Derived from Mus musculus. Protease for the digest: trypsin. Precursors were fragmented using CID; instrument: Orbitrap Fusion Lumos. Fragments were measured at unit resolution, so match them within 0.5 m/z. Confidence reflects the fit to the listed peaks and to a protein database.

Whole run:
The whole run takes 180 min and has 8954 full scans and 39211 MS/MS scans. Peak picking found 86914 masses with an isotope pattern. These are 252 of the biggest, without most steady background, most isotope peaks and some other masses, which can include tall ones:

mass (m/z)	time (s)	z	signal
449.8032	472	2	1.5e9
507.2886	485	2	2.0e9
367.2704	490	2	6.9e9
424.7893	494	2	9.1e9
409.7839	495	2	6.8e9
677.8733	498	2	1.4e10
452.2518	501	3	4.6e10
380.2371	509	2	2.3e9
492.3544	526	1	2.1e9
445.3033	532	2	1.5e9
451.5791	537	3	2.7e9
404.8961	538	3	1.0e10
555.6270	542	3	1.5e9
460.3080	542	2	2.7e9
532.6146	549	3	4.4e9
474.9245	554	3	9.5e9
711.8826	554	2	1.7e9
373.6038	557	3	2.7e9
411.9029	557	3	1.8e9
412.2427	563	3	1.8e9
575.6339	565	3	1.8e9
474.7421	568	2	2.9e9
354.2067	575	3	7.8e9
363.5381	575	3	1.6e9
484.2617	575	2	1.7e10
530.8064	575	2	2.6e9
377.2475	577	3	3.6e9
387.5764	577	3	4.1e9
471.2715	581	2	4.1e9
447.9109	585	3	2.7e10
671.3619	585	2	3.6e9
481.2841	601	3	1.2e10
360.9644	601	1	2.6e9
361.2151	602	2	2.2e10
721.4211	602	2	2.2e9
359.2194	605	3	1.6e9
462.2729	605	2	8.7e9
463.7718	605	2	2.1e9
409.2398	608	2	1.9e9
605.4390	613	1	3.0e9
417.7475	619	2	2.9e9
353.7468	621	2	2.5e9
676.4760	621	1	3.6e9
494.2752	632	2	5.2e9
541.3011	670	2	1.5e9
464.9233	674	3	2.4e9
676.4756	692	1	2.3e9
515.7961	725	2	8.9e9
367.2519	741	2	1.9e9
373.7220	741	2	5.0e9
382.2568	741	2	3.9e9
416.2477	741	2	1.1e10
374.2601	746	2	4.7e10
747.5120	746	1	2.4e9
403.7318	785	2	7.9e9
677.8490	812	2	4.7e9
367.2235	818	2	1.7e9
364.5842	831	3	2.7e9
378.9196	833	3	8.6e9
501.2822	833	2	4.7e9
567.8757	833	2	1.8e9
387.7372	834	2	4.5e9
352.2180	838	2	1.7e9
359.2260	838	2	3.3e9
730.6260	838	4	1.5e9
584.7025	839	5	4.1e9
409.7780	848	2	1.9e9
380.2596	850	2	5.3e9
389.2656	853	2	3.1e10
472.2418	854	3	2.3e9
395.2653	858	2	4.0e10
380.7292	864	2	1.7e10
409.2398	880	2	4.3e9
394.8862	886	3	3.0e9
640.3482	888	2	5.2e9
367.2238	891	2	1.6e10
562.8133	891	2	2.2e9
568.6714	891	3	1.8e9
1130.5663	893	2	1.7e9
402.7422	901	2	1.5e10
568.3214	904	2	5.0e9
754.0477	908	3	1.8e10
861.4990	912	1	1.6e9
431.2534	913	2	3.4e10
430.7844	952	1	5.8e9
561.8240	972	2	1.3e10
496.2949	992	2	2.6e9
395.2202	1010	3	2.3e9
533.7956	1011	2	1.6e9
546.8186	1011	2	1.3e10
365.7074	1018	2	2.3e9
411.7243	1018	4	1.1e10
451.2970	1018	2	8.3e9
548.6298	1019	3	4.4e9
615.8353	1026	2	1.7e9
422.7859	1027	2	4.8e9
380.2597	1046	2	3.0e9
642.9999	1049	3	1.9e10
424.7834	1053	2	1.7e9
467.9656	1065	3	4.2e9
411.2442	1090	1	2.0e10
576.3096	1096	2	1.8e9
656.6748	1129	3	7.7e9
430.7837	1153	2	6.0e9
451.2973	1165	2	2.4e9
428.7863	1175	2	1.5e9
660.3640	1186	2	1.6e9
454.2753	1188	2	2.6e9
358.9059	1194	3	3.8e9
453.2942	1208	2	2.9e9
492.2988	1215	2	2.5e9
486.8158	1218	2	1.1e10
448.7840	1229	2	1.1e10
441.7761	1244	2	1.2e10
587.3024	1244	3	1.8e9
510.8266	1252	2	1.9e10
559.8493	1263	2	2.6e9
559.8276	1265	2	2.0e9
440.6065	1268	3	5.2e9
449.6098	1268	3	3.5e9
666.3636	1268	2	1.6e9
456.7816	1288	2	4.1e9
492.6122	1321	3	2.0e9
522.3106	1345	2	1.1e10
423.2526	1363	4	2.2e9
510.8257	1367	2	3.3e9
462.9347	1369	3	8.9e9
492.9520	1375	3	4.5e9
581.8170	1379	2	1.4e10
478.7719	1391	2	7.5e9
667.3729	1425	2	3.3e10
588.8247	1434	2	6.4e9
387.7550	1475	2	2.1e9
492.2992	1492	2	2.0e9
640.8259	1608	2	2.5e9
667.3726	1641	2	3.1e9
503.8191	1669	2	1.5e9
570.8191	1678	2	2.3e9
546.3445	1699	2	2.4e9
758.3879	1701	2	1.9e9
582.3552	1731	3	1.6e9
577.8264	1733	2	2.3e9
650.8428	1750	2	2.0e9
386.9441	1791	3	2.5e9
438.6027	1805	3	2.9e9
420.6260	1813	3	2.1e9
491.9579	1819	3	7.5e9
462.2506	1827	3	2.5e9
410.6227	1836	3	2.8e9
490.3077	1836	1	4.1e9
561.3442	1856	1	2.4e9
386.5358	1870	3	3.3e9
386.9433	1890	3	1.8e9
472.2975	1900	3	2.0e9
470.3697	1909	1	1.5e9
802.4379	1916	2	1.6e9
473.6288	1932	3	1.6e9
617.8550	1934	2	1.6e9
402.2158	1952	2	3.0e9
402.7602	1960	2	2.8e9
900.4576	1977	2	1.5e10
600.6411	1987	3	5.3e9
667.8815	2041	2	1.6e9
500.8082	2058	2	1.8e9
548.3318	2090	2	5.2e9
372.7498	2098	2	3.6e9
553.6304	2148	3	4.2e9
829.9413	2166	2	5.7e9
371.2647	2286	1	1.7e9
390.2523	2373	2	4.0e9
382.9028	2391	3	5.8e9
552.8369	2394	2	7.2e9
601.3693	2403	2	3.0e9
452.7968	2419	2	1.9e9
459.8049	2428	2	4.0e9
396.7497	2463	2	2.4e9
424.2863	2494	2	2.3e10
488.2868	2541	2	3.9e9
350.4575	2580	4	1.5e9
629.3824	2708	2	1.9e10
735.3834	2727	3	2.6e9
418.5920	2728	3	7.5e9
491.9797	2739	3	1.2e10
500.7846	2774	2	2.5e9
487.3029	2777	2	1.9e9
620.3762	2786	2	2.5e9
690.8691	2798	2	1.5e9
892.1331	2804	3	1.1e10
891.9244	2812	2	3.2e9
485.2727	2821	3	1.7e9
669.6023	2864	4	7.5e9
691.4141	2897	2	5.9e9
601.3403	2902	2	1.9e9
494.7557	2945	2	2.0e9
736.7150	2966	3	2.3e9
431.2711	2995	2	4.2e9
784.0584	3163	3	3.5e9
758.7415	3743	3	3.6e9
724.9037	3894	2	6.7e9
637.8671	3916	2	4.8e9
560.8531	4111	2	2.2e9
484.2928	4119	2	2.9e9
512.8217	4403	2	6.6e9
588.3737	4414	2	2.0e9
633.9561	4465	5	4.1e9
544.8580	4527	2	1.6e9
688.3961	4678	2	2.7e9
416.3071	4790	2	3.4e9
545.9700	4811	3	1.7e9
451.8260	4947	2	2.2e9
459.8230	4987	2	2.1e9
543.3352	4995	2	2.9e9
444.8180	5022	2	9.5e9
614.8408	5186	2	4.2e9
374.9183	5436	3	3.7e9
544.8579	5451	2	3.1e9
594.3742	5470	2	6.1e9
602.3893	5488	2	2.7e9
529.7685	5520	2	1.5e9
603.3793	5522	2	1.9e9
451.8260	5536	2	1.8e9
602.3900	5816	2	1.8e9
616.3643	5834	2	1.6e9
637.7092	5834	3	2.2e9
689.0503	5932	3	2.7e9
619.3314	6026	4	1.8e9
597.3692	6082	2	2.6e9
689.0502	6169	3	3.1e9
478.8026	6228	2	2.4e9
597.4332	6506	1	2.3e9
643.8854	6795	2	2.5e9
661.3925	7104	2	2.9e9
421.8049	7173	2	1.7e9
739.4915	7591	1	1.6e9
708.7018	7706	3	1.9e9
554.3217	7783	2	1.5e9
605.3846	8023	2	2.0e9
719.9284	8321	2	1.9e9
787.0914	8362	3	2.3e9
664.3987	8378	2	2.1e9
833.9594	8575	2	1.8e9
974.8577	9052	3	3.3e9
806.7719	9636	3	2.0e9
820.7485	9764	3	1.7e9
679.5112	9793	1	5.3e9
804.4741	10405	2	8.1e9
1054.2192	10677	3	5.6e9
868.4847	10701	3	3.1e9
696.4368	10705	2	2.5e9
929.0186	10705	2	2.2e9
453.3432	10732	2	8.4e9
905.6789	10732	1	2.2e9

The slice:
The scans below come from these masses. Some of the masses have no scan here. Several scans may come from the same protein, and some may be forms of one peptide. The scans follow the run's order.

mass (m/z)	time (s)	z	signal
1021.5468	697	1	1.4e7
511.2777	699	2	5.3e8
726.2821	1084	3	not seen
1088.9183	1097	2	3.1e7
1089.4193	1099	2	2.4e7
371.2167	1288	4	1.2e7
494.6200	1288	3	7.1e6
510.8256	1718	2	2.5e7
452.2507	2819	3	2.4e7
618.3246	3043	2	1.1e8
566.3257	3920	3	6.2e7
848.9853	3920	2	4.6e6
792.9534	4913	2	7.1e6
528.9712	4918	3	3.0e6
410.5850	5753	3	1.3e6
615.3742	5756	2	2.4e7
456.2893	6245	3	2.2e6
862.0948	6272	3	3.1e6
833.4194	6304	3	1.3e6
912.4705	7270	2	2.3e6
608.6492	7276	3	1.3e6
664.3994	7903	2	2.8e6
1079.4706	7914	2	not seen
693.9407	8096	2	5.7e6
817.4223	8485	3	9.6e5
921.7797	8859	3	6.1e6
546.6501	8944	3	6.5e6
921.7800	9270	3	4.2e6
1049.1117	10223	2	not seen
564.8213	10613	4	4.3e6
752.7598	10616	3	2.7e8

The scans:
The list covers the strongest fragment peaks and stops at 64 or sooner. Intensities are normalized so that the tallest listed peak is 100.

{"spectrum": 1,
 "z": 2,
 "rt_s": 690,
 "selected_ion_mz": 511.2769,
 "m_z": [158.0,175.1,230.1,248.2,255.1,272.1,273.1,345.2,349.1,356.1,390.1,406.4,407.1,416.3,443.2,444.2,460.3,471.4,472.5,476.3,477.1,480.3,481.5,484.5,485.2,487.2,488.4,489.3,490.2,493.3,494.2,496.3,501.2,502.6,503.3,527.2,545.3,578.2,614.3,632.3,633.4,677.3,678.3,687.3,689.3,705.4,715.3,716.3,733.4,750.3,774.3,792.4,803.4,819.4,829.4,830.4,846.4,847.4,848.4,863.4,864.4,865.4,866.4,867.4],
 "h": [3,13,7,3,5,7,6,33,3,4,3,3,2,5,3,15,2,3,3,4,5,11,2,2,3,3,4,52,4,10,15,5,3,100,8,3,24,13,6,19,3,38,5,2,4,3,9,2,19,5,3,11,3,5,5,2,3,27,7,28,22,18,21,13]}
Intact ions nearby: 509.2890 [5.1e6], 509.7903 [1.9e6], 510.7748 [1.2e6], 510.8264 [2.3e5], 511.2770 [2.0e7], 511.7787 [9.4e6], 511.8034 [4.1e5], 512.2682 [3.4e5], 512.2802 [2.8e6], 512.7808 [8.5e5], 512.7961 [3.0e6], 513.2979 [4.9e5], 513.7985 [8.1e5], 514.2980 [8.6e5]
Assignments: 158.0 y1-NH3, 175.1 y1, 272.1 y2-NH3, 345.2 b1, 390.1 y3, 444.2 b2, 477.1 y4, 502.6 prec-H2O^2, 527.2 b3-H2O, 545.3 b3, 578.2 y5, 614.3 b4-H2O, 632.3 b4, 633.4 b4 13C, 677.3 y6, 678.3 y6 13C, 715.3 b5-H2O, 733.4 b5, 819.4 a6, 829.4 b6-H2O, 847.4 b6, 848.4 b6 13C
Sequences that fit:
* [TMT6plex]-DVTSTNR [very high, 99%]
Source protein: Keratin, type I cytoskeletal 14 (Krt14, Q61781) (or a close relative)

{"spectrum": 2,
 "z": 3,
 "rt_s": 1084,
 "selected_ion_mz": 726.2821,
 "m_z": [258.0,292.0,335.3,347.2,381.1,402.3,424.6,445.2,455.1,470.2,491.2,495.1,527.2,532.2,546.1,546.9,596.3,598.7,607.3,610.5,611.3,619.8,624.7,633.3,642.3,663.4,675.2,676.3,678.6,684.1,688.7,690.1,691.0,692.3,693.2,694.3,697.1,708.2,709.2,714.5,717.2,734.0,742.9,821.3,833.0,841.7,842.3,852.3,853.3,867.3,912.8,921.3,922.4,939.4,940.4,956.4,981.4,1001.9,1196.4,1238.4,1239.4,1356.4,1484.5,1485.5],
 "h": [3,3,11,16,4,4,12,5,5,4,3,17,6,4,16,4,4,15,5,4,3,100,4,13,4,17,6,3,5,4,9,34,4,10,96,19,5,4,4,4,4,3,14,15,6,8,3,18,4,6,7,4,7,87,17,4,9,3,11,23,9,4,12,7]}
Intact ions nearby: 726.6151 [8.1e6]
Assignments: 335.3 y2, 347.2 y5^2 or b4^2, 445.2 b2, 491.2 y7^2, 495.1 y3, 532.2 b3, 596.3 y4, 598.7 b8^2, 619.8 y9^2, 663.4 y10^2, 678.6 b9^2, 692.3 b4, 693.2 y5, 694.3 y5 13C, 742.9 b10^2, 821.3 y6, 852.3 b5, 853.3 b5 13C, 912.8 b13-H2O^2, 921.3 b6-H2O, 939.4 b6, 940.4 b6 13C, 981.4 y7, 1001.9 b14^2, 1196.4 b8, 1238.4 y9, 1239.4 y9 13C, 1356.4 b9, 1484.5 b10
Sequences that fit:
* [TMT6plex]-TNSC[Carbamidomethyl]C[Carbamidomethyl]SPC[Carbamidomethyl]C[Carbamidomethyl]QPTC[Carbamidomethyl]C[Carbamidomethyl]R [very high, 99%]
Source protein: Keratin associated protein 9-21 (Krtap9-21, A2A4M2) (or a close relative)

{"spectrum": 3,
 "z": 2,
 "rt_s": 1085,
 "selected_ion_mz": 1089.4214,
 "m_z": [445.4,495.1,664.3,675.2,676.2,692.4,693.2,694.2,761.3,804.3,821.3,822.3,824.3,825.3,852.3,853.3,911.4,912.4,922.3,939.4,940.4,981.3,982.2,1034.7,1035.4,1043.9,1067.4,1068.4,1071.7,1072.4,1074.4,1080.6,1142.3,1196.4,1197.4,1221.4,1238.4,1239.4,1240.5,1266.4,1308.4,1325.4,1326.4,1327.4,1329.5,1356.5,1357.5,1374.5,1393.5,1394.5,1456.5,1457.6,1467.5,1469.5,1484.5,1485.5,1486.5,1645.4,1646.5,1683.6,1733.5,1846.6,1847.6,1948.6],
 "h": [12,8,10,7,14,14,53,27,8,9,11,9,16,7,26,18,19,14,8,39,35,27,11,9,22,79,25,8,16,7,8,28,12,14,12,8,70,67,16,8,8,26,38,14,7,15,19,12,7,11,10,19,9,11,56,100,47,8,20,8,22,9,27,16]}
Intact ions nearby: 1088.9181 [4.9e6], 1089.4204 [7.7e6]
Assignments: 495.1 y3, 664.3 a4, 676.2 y5-NH3, 692.4 b4, 693.2 y5, 694.2 y5 13C, 804.3 y6-NH3, 821.3 y6, 824.3 a5, 852.3 b5, 853.3 b5 13C, 911.4 a6, 922.3 b6-NH3, 939.4 b6, 981.3 y7, 982.2 y7 13C, 1196.4 b8, 1197.4 b8 13C, 1221.4 y9-NH3, 1238.4 y9, 1239.4 y9 13C, 1308.4 y10-NH3, 1325.4 y10, 1356.5 b9, 1456.5 a10, 1467.5 b10-NH3 or y11-H2O, 1484.5 b10, 1485.5 y11, 1486.5 y11 13C, 1645.4 y12, 1846.6 y14
Sequences that fit:
* [TMT6plex]-TNSC[Carbamidomethyl]C[Carbamidomethyl]SPC[Carbamidomethyl]C[Carbamidomethyl]QPTC[Carbamidomethyl]C[Carbamidomethyl]R at M+1 [high, 90%]
* [TMT6plex]-TNSC[Carbamidomethyl]C[Carbamidomethyl]SPC[Carbamidomethyl]C[Carbamidomethyl]Q[Deamidated]PTC[Carbamidomethyl]C[Carbamidomethyl]R [very low, 10%]
The 1 Da shift has two readings: isotope or deamidation.
Source protein: Keratin associated protein 9-21 (Krtap9-21, A2A4M2) (or a close relative)

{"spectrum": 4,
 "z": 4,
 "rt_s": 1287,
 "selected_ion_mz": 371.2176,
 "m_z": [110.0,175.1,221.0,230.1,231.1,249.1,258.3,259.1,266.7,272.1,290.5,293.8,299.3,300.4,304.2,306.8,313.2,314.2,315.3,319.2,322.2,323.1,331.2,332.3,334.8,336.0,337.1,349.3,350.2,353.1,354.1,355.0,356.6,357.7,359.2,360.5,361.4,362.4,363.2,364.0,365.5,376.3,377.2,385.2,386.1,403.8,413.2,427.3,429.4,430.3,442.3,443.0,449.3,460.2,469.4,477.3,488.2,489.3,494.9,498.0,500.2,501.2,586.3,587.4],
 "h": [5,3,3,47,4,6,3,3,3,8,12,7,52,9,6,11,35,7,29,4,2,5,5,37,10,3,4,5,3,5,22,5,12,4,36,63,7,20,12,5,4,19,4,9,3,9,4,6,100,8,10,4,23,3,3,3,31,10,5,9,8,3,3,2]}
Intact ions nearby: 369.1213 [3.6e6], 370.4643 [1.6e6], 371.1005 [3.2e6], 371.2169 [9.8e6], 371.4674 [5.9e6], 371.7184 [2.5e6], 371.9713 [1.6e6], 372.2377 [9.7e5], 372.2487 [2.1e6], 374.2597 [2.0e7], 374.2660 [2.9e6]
Assignments: 110.0 immonium H, 313.2 b3^2, 315.3 y3^2, 331.2 a1, 332.3 y6^3, 359.2 b1, 376.3 y1, 377.2 y1 13C, 429.4 y5^2, 460.2 a2, 488.2 b2, 489.3 b2 13C, 498.0 y6^2
Sequences that fit:
* [TMT6plex]-EEHDIPRK[TMT6plex] [high, 95%]
Source protein: Inorganic pyrophosphatase 2, mitochondrial (Ppa2, Q91VM9)

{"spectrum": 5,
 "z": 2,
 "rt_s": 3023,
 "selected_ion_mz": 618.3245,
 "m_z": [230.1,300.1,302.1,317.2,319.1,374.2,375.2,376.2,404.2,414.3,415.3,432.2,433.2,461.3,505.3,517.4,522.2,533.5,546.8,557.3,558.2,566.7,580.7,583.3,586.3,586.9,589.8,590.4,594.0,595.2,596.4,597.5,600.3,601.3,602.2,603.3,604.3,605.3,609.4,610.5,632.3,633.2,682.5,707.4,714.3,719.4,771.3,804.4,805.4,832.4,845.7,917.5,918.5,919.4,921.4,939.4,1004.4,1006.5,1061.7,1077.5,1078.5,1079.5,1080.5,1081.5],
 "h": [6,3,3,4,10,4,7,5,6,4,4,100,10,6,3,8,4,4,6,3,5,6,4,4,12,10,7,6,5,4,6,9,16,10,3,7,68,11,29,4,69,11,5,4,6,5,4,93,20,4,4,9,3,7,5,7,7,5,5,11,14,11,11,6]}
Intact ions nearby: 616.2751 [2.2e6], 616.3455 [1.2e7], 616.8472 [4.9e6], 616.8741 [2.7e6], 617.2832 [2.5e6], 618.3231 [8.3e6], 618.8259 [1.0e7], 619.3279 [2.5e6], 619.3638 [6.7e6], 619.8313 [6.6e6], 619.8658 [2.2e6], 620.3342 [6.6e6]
Assignments: 302.1 y3-NH3, 317.2 b1, 319.1 y3, 404.2 b2, 414.3 y4-H2O, 415.3 y4-NH3, 432.2 y4, 433.2 y4 13C, 517.4 b3, 586.3 y6-H2O, 604.3 y6, 605.3 y6 13C, 609.4 prec-H2O^2, 632.3 b4, 633.2 b4 13C, 719.4 y7, 804.4 b6, 805.4 b6 13C, 832.4 y8, 917.5 b7, 918.5 b7 13C, 919.4 y9, 1004.4 b8
Sequences that fit:
* [TMT6plex]-SSLDGDLSGR [very high, 99%]
Source protein: Creatine kinase B-type (Ckb, Q04447)

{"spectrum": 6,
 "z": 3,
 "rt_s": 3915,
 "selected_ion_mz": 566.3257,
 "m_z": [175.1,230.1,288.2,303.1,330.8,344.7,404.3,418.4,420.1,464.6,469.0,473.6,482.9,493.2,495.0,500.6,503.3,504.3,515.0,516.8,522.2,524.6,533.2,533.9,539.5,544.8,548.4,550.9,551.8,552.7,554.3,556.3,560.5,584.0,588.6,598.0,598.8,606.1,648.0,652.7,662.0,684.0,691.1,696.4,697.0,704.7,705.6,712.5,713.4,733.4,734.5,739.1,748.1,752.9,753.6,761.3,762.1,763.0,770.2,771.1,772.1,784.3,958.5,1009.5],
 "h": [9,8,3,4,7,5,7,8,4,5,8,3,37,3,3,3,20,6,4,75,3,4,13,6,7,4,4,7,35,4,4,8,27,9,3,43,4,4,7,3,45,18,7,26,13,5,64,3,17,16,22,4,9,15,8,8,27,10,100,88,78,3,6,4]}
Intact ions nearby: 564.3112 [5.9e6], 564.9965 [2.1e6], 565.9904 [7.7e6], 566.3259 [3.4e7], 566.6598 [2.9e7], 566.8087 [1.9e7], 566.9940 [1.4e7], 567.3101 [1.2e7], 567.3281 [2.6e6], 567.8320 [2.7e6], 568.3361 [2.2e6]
Assignments: 175.1 y1, 288.2 y2, 303.1 a1, 344.7 b2^2, 418.4 b3^2, 482.9 b4^2, 503.3 y4, 504.3 y4 13C, 533.2 b5^2, 560.5 prec-H2O^3, 598.0 b6^2, 662.0 b7^2, 684.0 y9^2, 696.4 b8-H2O^2, 705.6 b8^2, 733.4 y6, 752.9 b9-H2O^2, 762.1 b9^2, 1009.5 y8
Sequences that fit:
* [TMT6plex]-TK[TMT6plex]FETEQSLR [very high, 99%]
Source protein: Keratin, type I cytoskeletal 14 (Krt14, Q61781) (or a close relative)

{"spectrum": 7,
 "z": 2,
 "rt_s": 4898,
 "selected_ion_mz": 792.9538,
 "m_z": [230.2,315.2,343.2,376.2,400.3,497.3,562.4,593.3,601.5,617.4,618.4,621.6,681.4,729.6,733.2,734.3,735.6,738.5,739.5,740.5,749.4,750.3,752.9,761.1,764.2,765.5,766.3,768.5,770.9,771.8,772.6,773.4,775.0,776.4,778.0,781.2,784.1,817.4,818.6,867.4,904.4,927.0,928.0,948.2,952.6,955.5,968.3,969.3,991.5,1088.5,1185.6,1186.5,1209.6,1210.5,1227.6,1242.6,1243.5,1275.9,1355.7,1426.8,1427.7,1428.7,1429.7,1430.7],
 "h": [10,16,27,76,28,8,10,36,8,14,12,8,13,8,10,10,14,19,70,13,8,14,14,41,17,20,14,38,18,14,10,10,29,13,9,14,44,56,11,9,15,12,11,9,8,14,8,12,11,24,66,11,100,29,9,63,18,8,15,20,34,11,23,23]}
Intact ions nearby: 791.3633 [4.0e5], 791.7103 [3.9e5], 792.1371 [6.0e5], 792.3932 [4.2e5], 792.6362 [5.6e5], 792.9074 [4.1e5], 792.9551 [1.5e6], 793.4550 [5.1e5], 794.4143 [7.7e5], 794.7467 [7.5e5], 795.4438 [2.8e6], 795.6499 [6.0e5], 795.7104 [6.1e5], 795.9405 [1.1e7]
Assignments: 315.2 a1, 343.2 b1, 376.2 y1, 400.3 b2, 497.3 b3, 562.4 y3, 593.3 y10^2, 681.4 b5, 750.3 b6-H2O, 768.5 b6, 784.1 prec-H2O^2, 817.4 y6, 818.6 y6 13C, 904.4 y7, 952.6 b8, 991.5 y8, 1088.5 y9, 1185.6 y10, 1186.5 y10 13C, 1209.6 b11, 1210.5 b11 13C, 1242.6 y11, 1243.5 y11 13C
Sequences that fit:
* [TMT6plex]-LGPPSSPSAADK[TMT6plex] [very high, 99%]
Source protein: Protein EFR3 homolog A (Efr3a, Q8BG67)

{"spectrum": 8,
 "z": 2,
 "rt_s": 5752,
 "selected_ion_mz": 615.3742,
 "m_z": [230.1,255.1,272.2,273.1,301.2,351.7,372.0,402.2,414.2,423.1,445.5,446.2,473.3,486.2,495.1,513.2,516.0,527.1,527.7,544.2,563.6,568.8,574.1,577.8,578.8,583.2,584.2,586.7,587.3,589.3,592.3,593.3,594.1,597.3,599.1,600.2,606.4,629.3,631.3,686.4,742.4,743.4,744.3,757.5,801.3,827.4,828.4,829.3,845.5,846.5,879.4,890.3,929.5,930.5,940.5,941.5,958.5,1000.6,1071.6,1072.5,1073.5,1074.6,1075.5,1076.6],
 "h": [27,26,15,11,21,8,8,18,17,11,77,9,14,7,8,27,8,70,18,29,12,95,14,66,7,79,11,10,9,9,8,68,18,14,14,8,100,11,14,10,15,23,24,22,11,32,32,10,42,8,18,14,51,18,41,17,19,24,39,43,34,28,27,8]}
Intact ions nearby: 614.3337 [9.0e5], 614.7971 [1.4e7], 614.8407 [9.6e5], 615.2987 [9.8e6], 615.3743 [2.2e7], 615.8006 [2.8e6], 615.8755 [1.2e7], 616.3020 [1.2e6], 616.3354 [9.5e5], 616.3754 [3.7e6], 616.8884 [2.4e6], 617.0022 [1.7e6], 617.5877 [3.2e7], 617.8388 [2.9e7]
Assignments: 272.2 y2, 301.2 b1, 402.2 b2, 473.3 b3, 486.2 y4, 544.2 b4, 606.4 prec-H2O^2, 631.3 b5, 686.4 y6, 744.3 b6, 757.5 y7, 827.4 b7-H2O, 828.4 y8, 829.3 y8 13C, 845.5 b7, 846.5 b7 13C, 929.5 y9, 930.5 y9 13C, 940.5 b8-H2O, 941.5 b8-H2O 13C, 958.5 b8
Sequences that fit:
* [TMT6plex]-ATAASLTIPR [very high, 99%]
Source protein: Tapasin (Tapbp, Q9R233)

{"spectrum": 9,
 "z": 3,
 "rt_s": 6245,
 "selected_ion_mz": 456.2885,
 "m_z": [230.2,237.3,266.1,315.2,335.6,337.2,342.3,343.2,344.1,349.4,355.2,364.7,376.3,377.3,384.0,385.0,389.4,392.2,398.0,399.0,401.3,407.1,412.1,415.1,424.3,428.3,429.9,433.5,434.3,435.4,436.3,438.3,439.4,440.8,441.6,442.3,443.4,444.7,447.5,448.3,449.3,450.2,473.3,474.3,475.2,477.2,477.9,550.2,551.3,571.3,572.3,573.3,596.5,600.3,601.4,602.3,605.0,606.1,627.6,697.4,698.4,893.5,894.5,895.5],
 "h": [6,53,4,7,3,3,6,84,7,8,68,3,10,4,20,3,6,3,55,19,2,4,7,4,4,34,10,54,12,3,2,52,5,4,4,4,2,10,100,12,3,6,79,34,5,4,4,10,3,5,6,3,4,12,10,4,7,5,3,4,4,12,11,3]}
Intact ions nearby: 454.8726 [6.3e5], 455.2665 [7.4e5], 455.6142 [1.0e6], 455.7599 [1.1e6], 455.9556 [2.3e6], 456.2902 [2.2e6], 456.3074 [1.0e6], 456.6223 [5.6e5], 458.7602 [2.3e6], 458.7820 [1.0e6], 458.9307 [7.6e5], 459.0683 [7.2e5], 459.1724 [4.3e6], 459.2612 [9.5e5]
Assignments: 237.3 y2^2, 343.2 b1, 349.4 b4^2, 376.3 y1, 384.0 y5^2, 398.0 b5^2, 438.3 b6-H2O^2, 447.5 b6^2, 473.3 y2, 474.3 y2 13C, 600.3 b3, 697.4 b4, 893.5 b6
Sequences that fit:
* [TMT6plex]-LQEPPVPK[TMT6plex] at M+1 [high, 90%]

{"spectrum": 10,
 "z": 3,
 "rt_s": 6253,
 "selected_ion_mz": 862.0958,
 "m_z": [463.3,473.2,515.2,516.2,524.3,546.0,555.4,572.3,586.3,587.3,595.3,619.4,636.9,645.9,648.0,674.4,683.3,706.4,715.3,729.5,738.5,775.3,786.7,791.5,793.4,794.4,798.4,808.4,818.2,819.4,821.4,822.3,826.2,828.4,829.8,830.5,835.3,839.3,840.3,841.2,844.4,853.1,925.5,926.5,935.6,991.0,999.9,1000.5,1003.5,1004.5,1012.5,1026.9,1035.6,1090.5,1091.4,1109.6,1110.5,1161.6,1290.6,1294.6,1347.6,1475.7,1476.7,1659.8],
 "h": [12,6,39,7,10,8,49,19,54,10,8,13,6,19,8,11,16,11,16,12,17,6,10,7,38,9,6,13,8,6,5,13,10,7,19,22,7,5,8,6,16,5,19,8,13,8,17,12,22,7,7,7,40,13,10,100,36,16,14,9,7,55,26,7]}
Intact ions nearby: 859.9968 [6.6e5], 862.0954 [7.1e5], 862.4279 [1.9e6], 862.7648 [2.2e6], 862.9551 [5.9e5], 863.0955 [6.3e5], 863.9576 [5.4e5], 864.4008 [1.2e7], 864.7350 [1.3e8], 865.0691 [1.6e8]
Assignments: 463.3 a3 or y8^2, 473.2 b3-H2O, 515.2 y4, 516.2 y4 13C, 555.4 y10^2, 586.3 y5, 587.3 y5 13C, 619.4 b5 or y11^2, 636.9 b12-H2O^2, 645.9 b12^2, 648.0 y12^2, 674.4 b13^2, 706.4 b6, 715.3 y6, 729.5 b14-H2O^2, 738.5 b14^2, 786.7 b15^2, 791.5 y15^2, 793.4 b7, 794.4 b7 13C, 821.4 b16-H2O^2, 828.4 y7, 830.5 b16^2, 925.5 y8, 935.6 b18^2, 991.0 b19-H2O^2, 999.9 b19^2, 1003.5 b9, 1004.5 b9 13C, 1012.5 y9, 1035.6 b20^2, 1090.5 b10, 1091.4 b10 13C, 1109.6 y10, 1110.5 y10 13C, 1161.6 b11, 1290.6 b12, 1294.6 y12, 1347.6 b13, 1475.7 b14, 1476.7 b14 13C, 1659.8 b16
Sequences that fit:
* [TMT6plex]-SSSGASSPLSAEGQPSPLEAPNER [very high, 99%]
Source protein: Kinesin-like protein KIF1A (Kif1a, P33173)

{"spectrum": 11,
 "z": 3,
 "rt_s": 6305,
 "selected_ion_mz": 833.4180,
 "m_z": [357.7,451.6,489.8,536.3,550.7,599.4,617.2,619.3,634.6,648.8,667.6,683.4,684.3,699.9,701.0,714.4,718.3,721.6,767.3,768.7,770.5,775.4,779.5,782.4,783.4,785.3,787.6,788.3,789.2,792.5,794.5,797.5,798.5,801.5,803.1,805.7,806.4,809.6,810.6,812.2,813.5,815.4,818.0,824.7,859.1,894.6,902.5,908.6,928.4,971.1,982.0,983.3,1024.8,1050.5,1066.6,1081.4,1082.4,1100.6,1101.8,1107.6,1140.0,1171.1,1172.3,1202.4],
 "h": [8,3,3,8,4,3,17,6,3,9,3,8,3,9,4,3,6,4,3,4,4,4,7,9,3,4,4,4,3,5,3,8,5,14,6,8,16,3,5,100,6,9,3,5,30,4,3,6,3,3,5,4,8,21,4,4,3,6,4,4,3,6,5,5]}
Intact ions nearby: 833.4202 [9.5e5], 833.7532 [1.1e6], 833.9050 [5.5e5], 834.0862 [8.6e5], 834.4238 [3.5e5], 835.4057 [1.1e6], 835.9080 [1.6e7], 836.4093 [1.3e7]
Assignments: 357.7 b4^2, 536.3 y2, 648.8 b10^2, 683.4 y3, 684.3 y3 13C, 699.9 y9^2, 714.4 b4, 782.4 y4, 783.4 y4 13C, 797.5 b5-H2O, 798.5 b5-H2O 13C, 801.5 b12^2, 815.4 b5, 859.1 b13^2, 902.5 b6, 908.6 b14^2, 982.0 b15^2, 1100.6 b8
Sequences that fit:
* [TMT6plex]-NRVDTSPTPVSW[Dioxidation]DVM[Oxidation]C[Carbamidomethyl]K[TMT6plex] [high, 85%]
Source protein: NADH dehydrogenase [ubiquinone] 1 beta subcomplex subunit 8, mitochondrial (Ndufb8, Q9D6J5)

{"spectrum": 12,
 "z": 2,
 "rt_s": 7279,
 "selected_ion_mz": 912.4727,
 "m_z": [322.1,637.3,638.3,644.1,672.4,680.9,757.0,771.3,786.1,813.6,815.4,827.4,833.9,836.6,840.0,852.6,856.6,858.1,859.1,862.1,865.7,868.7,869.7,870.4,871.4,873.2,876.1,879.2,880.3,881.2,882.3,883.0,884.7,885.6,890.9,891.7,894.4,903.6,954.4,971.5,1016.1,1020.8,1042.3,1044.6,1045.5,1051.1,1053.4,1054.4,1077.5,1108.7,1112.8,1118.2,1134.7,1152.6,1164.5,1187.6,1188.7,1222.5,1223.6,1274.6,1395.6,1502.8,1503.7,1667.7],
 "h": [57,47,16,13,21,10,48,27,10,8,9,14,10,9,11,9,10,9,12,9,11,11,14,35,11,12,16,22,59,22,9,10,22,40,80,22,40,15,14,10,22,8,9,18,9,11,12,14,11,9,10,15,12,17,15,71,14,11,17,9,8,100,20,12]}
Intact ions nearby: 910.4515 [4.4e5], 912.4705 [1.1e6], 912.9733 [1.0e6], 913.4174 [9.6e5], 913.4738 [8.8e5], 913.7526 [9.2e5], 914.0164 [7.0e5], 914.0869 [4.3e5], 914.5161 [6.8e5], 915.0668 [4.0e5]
Assignments: 322.1 y2, 637.3 y5, 638.3 y5 13C, 672.4 b4, 771.3 b5, 870.4 b6, 871.4 b6 13C, 903.6 prec-H2O^2, 954.4 y8, 971.5 b7, 1053.4 y9, 1152.6 y10, 1187.6 b9, 1188.7 b9 13C, 1274.6 b10, 1395.6 y12, 1502.8 b12, 1503.7 b12 13C
Sequences that fit:
* [TMT6plex]-AQNEVVTTDSLDFR [very high, 99%]
Source protein: Adipocyte enhancer-binding protein 1 (Aebp1, Q640N1)

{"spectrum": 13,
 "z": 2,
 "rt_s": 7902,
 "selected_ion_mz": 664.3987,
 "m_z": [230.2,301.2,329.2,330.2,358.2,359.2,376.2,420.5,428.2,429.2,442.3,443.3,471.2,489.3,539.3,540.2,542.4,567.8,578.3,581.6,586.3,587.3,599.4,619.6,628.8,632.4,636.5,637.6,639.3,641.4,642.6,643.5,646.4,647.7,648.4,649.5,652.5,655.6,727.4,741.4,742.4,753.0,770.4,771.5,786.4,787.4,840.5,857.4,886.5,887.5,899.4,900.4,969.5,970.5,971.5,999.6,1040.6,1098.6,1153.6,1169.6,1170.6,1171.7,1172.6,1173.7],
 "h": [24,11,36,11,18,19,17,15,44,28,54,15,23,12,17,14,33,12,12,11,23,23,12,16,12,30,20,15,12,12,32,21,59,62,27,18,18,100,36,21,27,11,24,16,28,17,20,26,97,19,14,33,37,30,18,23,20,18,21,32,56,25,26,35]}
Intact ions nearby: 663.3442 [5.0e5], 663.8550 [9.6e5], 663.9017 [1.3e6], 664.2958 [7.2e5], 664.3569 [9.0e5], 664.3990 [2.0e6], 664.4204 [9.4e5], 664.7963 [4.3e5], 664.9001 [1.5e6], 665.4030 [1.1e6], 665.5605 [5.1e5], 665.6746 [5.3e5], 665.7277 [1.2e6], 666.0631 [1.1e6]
Assignments: 301.2 y5^2, 358.2 b2, 359.2 y3, 471.2 b3, 542.4 b4, 599.4 b5, 655.6 prec-H2O^2, 727.4 b6, 786.4 y7, 787.4 y7 13C, 840.5 b7, 857.4 y8, 969.5 b8, 970.5 y9, 971.5 y9 13C, 1040.6 b9, 1153.6 b10
Sequences that fit:
* [TMT6plex]-GALAGQLEALR [very high, 99%]
Source protein: Exocyst complex component 3-like 2 (Exoc3l2, D3YUP5)

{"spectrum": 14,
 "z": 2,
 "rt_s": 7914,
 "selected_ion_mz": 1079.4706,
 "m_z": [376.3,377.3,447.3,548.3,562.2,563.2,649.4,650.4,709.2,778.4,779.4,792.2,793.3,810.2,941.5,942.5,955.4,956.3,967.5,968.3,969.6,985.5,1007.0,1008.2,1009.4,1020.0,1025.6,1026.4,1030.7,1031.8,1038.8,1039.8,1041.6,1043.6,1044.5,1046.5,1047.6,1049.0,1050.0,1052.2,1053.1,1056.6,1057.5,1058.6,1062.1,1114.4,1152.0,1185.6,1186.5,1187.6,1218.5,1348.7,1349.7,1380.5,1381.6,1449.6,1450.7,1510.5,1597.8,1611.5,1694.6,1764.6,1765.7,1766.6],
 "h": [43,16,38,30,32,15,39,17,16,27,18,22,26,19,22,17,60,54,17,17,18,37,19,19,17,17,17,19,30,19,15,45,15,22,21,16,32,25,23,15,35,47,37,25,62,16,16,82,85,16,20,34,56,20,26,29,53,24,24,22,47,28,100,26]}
Assignments: 376.3 y1, 377.3 y1 13C, 447.3 y2, 548.3 y3, 562.2 b4, 563.2 b4 13C, 649.4 y4, 650.4 y4 13C, 709.2 b5, 778.4 y5, 792.2 b6-H2O, 793.3 b6-NH3, 810.2 b6, 941.5 y6, 955.4 b7-H2O, 1056.6 y7, 1057.5 y7 13C, 1185.6 y8, 1348.7 y9, 1380.5 b10, 1449.6 y10, 1694.6 b13-NH3, 1764.6 b14-H2O, 1765.7 b14-NH3, 1766.6 b14-NH3 13C
Sequences that fit:
* [Acetyl]-M[Oxidation]ENEFTYEDYETTAK[TMT6plex] [very high, 99%]
Source protein: Purine nucleoside phosphorylase (Pnp, P23492)

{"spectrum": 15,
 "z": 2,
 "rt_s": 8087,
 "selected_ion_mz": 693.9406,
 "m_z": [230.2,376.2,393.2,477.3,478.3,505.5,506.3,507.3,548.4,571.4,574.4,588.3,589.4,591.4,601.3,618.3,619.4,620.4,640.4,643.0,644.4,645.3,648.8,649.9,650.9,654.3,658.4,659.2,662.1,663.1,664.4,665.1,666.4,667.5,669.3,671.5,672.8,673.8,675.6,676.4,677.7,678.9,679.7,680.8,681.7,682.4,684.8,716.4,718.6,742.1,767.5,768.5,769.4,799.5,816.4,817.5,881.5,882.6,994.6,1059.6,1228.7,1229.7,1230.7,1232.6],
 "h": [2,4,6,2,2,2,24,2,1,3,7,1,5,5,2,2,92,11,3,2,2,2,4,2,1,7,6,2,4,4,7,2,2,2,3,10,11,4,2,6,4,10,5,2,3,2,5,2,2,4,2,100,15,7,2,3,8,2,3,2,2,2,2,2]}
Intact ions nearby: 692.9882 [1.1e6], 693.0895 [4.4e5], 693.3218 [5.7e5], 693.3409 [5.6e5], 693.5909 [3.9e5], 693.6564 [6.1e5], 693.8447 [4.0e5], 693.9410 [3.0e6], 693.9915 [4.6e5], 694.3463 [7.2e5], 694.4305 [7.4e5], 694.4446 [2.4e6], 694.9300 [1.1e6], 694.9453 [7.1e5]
Assignments: 376.2 y1, 393.2 b1, 477.3 y2, 478.3 a2, 506.3 b2, 507.3 b2 13C, 574.4 y3, 591.4 a3, 619.4 b3, 620.4 b3 13C, 654.3 y4-NH3, 671.5 y4, 716.4 b4, 768.5 y5, 769.4 y5 13C, 881.5 y6
Sequences that fit:
* [TMT6plex]-YLIPPPTK[TMT6plex] [very high, 99%]
Source protein: Tripeptidyl-peptidase 2 (Tpp2, Q64514)

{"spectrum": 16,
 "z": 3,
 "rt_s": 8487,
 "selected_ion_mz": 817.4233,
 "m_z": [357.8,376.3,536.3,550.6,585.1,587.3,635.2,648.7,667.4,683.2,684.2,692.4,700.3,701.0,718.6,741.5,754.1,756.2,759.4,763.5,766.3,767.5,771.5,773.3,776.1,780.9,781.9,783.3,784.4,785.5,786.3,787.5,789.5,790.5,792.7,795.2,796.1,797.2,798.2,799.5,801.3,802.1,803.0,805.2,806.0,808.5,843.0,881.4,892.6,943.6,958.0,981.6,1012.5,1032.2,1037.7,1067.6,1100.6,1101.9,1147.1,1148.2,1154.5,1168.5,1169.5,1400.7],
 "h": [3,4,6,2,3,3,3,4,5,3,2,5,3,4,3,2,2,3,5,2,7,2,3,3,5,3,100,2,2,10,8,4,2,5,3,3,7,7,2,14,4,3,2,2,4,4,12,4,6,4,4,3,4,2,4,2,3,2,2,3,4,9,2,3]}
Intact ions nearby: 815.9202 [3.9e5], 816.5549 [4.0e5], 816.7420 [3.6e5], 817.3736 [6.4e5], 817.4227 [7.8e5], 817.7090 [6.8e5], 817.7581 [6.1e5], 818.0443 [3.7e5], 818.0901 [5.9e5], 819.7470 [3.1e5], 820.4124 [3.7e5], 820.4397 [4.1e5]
Relative to scan 11, this peptide measures about 47.98 Da lighter. The peaks in common include that scan's b8 and y2. Shifted by that mass, divided by the ion's charge: that scan's b15^2 to 958.0.
Assignments: 376.3 y1, 536.3 y2, 667.4 y3, 692.4 b11^2, 785.5 b12^2, 843.0 b13^2, 881.4 y5, 892.6 b14^2, 958.0 b15^2, 1067.6 y6, 1100.6 b8, 1154.5 y7
Sequences that fit:
* [TMT6plex]-NRVDTSPTPVSWDVMC[Carbamidomethyl]K[TMT6plex] [very high, 99%]
Source protein: NADH dehydrogenase [ubiquinone] 1 beta subcomplex subunit 8, mitochondrial (Ndufb8, Q9D6J5)

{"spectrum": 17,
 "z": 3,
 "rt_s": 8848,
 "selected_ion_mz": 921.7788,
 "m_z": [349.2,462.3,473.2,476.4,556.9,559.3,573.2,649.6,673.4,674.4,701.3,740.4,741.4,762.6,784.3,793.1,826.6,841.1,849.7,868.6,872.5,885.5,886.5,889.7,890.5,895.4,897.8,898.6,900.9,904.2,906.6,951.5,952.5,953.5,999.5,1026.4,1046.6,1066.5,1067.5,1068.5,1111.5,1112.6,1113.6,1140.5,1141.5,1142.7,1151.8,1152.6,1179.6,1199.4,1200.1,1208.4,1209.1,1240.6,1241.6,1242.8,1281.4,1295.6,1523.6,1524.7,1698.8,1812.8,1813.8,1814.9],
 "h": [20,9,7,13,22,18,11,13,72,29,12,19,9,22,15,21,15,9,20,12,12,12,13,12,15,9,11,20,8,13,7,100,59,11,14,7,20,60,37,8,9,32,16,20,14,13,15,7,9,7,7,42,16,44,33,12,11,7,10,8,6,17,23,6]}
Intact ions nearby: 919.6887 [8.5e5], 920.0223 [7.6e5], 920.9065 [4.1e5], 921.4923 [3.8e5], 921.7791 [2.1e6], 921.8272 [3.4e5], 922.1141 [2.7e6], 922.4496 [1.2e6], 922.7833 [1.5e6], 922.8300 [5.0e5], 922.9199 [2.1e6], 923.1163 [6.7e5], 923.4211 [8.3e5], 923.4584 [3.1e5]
Assignments: 349.2 y3, 462.3 y4, 476.4 y8^2, 556.9 b8^2, 559.3 b3, 649.6 b10^2, 673.4 b4, 674.4 b4 13C, 762.6 y14^2, 793.1 b13^2, 826.6 y15^2, 849.7 b14^2, 885.5 b6, 897.8 b15-H2O^2, 951.5 y8, 952.5 y8 13C, 999.5 b7, 1066.5 y9, 1067.5 y9 13C, 1112.6 b8, 1113.6 b8 13C, 1151.8 b19^2, 1179.6 y10, 1208.4 b20^2, 1240.6 b9, 1241.6 b9 13C, 1295.6 b22^2, 1523.6 y14, 1524.7 y14 13C, 1812.8 b15
Sequences that fit:
* [TMT6plex]-TDLNPDNLQGGDDLDP[Oxidation]NYVLSSR [low, 60%]
Source protein: Creatine kinase B-type (Ckb, Q04447), if the peptide is right

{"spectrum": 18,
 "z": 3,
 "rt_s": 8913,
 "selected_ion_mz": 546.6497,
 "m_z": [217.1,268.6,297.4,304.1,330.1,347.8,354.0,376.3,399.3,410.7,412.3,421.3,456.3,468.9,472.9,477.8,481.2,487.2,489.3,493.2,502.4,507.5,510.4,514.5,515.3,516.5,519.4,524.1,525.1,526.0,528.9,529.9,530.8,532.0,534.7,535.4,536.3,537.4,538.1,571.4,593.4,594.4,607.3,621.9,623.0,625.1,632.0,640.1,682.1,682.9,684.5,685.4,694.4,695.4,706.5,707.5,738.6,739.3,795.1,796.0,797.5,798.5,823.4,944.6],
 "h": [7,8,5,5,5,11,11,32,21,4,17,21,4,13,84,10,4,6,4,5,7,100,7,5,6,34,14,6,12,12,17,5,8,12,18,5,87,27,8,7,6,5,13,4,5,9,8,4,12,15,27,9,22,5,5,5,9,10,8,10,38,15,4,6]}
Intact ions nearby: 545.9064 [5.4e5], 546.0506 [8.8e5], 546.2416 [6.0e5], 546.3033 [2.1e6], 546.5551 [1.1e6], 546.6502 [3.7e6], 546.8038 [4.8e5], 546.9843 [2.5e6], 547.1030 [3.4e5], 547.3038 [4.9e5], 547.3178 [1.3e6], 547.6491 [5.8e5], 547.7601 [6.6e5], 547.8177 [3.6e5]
Assignments: 268.6 y2^2, 304.1 y3^2, 347.8 y4^2, 376.3 y1, 399.3 b5^2, 412.3 y5-H2O^2, 421.3 y5^2, 468.9 y6-H2O^2, 472.9 b6^2, 477.8 y6^2, 507.5 b7-H2O^2, 516.5 b7^2, 534.7 y7^2, 536.3 y2, 537.4 y2 13C, 571.4 b3, 607.3 y3, 684.5 b4, 685.4 b4 13C, 694.4 y4, 695.4 y4 13C, 797.5 b5, 798.5 b5 13C, 823.4 y5-H2O, 944.6 b6
Sequences that fit:
* [TMT6plex]-EVLLLM[Oxidation]SAC[Carbamidomethyl]K[TMT6plex] [very high, 99%]
Source protein: Synaptoporin (Synpr, Q8BGN8)

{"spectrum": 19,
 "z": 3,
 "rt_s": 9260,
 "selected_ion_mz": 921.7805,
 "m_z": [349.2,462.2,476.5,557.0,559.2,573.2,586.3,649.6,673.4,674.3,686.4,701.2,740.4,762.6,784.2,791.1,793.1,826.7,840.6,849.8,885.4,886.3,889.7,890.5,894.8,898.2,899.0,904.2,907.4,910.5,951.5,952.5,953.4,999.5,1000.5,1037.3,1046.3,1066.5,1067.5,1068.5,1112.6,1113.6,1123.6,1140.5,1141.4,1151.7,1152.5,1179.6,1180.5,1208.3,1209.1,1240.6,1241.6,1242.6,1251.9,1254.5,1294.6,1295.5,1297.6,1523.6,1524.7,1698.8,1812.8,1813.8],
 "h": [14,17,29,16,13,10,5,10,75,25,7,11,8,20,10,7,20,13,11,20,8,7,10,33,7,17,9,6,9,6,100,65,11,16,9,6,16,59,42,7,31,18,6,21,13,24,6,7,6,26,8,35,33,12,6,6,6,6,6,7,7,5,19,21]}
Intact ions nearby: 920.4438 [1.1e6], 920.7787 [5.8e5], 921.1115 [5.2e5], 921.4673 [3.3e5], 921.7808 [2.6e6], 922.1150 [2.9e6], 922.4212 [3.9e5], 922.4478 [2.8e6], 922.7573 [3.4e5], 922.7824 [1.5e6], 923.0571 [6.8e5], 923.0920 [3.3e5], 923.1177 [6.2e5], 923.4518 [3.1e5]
Assignments: 349.2 y3, 462.2 y4, 476.5 y8^2, 557.0 b8^2, 559.2 b3, 649.6 b10^2, 673.4 b4, 674.3 b4 13C, 762.6 y14^2, 793.1 b13^2, 826.7 y15^2, 840.6 b14-H2O^2, 849.8 b14^2, 885.4 b6, 898.2 b15-H2O^2, 951.5 y8, 952.5 y8 13C, 999.5 b7, 1000.5 b7 13C, 1046.3 y19^2, 1066.5 y9, 1067.5 y9 13C, 1112.6 b8, 1113.6 b8 13C, 1151.7 b19^2, 1179.6 y10, 1180.5 y10 13C, 1240.6 b9, 1241.6 b9 13C, 1294.6 y11, 1297.6 b10, 1523.6 y14, 1524.7 y14 13C, 1812.8 b15, 1813.8 b15 13C
Sequences that fit:
* [TMT6plex]-TDLNPDNLQGGDDLDP[Oxidation]NYVLSSR [low, 60%]
Source protein: Creatine kinase B-type (Ckb, Q04447), if the peptide is right

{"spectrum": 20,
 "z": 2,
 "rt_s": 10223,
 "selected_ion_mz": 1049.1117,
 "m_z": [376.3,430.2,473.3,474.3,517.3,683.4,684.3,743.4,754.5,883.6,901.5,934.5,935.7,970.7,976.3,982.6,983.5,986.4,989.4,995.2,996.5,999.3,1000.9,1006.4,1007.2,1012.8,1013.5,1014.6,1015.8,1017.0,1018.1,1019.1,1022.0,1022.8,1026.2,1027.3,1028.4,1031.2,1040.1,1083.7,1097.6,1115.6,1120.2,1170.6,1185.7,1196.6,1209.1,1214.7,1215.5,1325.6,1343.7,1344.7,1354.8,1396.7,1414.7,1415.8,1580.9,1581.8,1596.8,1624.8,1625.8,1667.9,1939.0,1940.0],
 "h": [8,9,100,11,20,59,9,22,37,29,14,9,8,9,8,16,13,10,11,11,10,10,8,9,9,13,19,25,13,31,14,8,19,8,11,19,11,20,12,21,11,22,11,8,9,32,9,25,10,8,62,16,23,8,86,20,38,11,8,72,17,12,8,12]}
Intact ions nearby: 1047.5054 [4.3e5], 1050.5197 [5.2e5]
Assignments: 376.3 y1, 430.2 b2, 473.3 y2, 474.3 y2 13C, 517.3 b3, 683.4 y4, 684.3 y4 13C, 743.4 b5, 754.5 y5, 883.6 y6, 901.5 b7, 982.6 y7, 983.5 y7 13C, 996.5 b8-H2O, 1014.6 b8, 1015.8 b8 13C, 1040.1 prec-H2O^2, 1083.7 y8, 1097.6 b9-H2O, 1115.6 b9, 1196.6 y9, 1214.7 b10, 1325.6 b11-H2O, 1343.7 b11, 1344.7 b11 13C, 1354.8 y11, 1396.7 b12-H2O, 1414.7 b12, 1415.8 b12 13C, 1580.9 y13, 1581.8 y13 13C, 1624.8 b14, 1625.8 b14 13C, 1667.9 y14
Sequences that fit:
* [TMT6plex]-SLSPEGTLTVEAPLPK[TMT6plex] [very high, 99%]
Source protein: Heat shock protein beta-1 (Hspb1, P14602)

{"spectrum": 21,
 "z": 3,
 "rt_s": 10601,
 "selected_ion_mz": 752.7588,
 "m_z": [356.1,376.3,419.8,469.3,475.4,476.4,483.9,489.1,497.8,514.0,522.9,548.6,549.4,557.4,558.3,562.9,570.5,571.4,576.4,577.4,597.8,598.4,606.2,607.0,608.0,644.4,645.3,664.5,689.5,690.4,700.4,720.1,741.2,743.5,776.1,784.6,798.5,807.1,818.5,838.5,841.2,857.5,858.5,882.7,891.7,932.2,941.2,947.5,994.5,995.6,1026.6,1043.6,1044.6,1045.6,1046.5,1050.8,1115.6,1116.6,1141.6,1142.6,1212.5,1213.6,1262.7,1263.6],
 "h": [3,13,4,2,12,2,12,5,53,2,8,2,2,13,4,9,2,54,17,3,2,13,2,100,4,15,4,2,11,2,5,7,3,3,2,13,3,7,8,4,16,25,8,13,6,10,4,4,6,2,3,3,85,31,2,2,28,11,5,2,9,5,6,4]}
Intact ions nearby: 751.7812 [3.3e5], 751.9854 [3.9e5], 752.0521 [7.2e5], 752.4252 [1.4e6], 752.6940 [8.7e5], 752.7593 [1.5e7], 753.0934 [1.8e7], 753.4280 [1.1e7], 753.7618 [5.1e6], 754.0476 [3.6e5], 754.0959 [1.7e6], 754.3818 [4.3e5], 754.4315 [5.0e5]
Assignments: 376.3 y1, 475.4 y2, 476.4 y2 13C, 497.8 b7^2, 522.9 y7^2, 571.4 b8^2, 576.4 y3, 577.4 y3 13C, 597.8 b9-H2O^2, 607.0 b9^2, 644.4 b4, 645.3 b4 13C, 689.5 y4, 690.4 y4 13C, 700.4 y10^2, 720.1 b11^2, 743.5 b5, 784.6 b12^2, 807.1 y12^2, 818.5 y5, 841.2 b13^2, 857.5 b6, 858.5 b6 13C, 882.7 b14-H2O^2, 891.7 b14^2, 932.2 b15-H2O^2, 941.2 b15^2, 947.5 y6, 994.5 b7, 995.6 b7 13C, 1026.6 y7-H2O, 1044.6 y7, 1045.6 y7 13C, 1115.6 y8, 1116.6 y8 13C, 1141.6 b8, 1142.6 b8 13C, 1212.5 b9, 1213.6 b9 13C, 1262.7 y9, 1263.6 y9 13C
Sequences that fit:
* [TMT6plex]-VSLDVNHFAPEELTVK[TMT6plex] [very high, 99%]
Source protein: Heat shock protein beta-1 (Hspb1, P14602)

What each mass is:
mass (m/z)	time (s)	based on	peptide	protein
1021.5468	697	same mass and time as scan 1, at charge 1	[TMT6plex]-DVTSTNR	Krt14 (or a close relative)
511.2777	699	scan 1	[TMT6plex]-DVTSTNR	Krt14 (or a close relative)
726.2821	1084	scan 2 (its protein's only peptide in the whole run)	[TMT6plex]-TNSC[Carbamidomethyl]C[Carbamidomethyl]SPC[Carbamidomethyl]C[Carbamidomethyl]QPTC[Carbamidomethyl]C[Carbamidomethyl]R	Krtap9-21 (or a close relative) (rests on one peptide)
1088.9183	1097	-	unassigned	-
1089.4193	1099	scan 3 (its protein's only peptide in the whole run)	[TMT6plex]-TNSC[Carbamidomethyl]C[Carbamidomethyl]SPC[Carbamidomethyl]C[Carbamidomethyl]QPTC[Carbamidomethyl]C[Carbamidomethyl]R at M+1	Krtap9-21 (or a close relative) (rests on one peptide)
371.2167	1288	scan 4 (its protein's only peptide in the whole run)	[TMT6plex]-EEHDIPRK[TMT6plex]	Ppa2 (rests on one peptide)
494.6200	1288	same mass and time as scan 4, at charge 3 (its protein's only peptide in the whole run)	[TMT6plex]-EEHDIPRK[TMT6plex]	Ppa2 (rests on one peptide)
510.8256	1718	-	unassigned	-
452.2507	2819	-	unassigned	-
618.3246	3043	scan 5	[TMT6plex]-SSLDGDLSGR	Ckb
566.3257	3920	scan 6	[TMT6plex]-TK[TMT6plex]FETEQSLR	Krt14 (or a close relative)
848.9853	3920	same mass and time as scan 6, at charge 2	[TMT6plex]-TK[TMT6plex]FETEQSLR	Krt14 (or a close relative)
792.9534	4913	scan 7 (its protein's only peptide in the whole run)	[TMT6plex]-LGPPSSPSAADK[TMT6plex]	Efr3a (rests on one peptide)
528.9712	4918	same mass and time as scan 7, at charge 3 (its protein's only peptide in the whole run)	[TMT6plex]-LGPPSSPSAADK[TMT6plex]	Efr3a (rests on one peptide)
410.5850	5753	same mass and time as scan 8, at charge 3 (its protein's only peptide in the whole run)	[TMT6plex]-ATAASLTIPR	Tapbp (rests on one peptide)
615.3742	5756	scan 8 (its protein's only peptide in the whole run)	[TMT6plex]-ATAASLTIPR	Tapbp (rests on one peptide)
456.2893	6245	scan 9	[TMT6plex]-LQEPPVPK[TMT6plex] at M+1	-
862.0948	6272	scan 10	[TMT6plex]-SSSGASSPLSAEGQPSPLEAPNER	Kif1a
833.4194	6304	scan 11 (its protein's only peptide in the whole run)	[TMT6plex]-NRVDTSPTPVSW[Dioxidation]DVM[Oxidation]C[Carbamidomethyl]K[TMT6plex]	Ndufb8 (rests on one peptide)
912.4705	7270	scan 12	[TMT6plex]-AQNEVVTTDSLDFR	Aebp1
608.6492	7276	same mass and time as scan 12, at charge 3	[TMT6plex]-AQNEVVTTDSLDFR	Aebp1
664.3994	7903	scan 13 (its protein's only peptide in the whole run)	[TMT6plex]-GALAGQLEALR	Exoc3l2 (rests on one peptide)
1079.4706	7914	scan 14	[Acetyl]-M[Oxidation]ENEFTYEDYETTAK[TMT6plex]	Pnp
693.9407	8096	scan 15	[TMT6plex]-YLIPPPTK[TMT6plex]	Tpp2
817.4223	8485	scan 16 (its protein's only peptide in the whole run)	[TMT6plex]-NRVDTSPTPVSWDVMC[Carbamidomethyl]K[TMT6plex]	Ndufb8 (rests on one peptide)
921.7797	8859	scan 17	[TMT6plex]-TDLNPDNLQGGDDLDP[Oxidation]NYVLSSR (uncertain)	Ckb, if the peptide is right
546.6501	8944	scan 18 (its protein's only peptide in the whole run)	[TMT6plex]-EVLLLM[Oxidation]SAC[Carbamidomethyl]K[TMT6plex]	Synpr (rests on one peptide)
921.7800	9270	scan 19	[TMT6plex]-TDLNPDNLQGGDDLDP[Oxidation]NYVLSSR (uncertain)	Ckb, if the peptide is right
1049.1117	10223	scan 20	[TMT6plex]-SLSPEGTLTVEAPLPK[TMT6plex]	Hspb1
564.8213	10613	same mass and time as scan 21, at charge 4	[TMT6plex]-VSLDVNHFAPEELTVK[TMT6plex]	Hspb1
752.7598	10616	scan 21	[TMT6plex]-VSLDVNHFAPEELTVK[TMT6plex]	Hspb1

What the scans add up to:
- Scans 1 and 6: 2 peptides of Keratin, type I cytoskeletal 14 (Krt14, Q61781). These scans cover residues 208-217 and 452-458 of its 484 residues.
- Scans 20 and 21: 2 peptides of Heat shock protein beta-1 (Hspb1, P14602). These scans cover residues 101-116 and 160-175 of its 209 residues.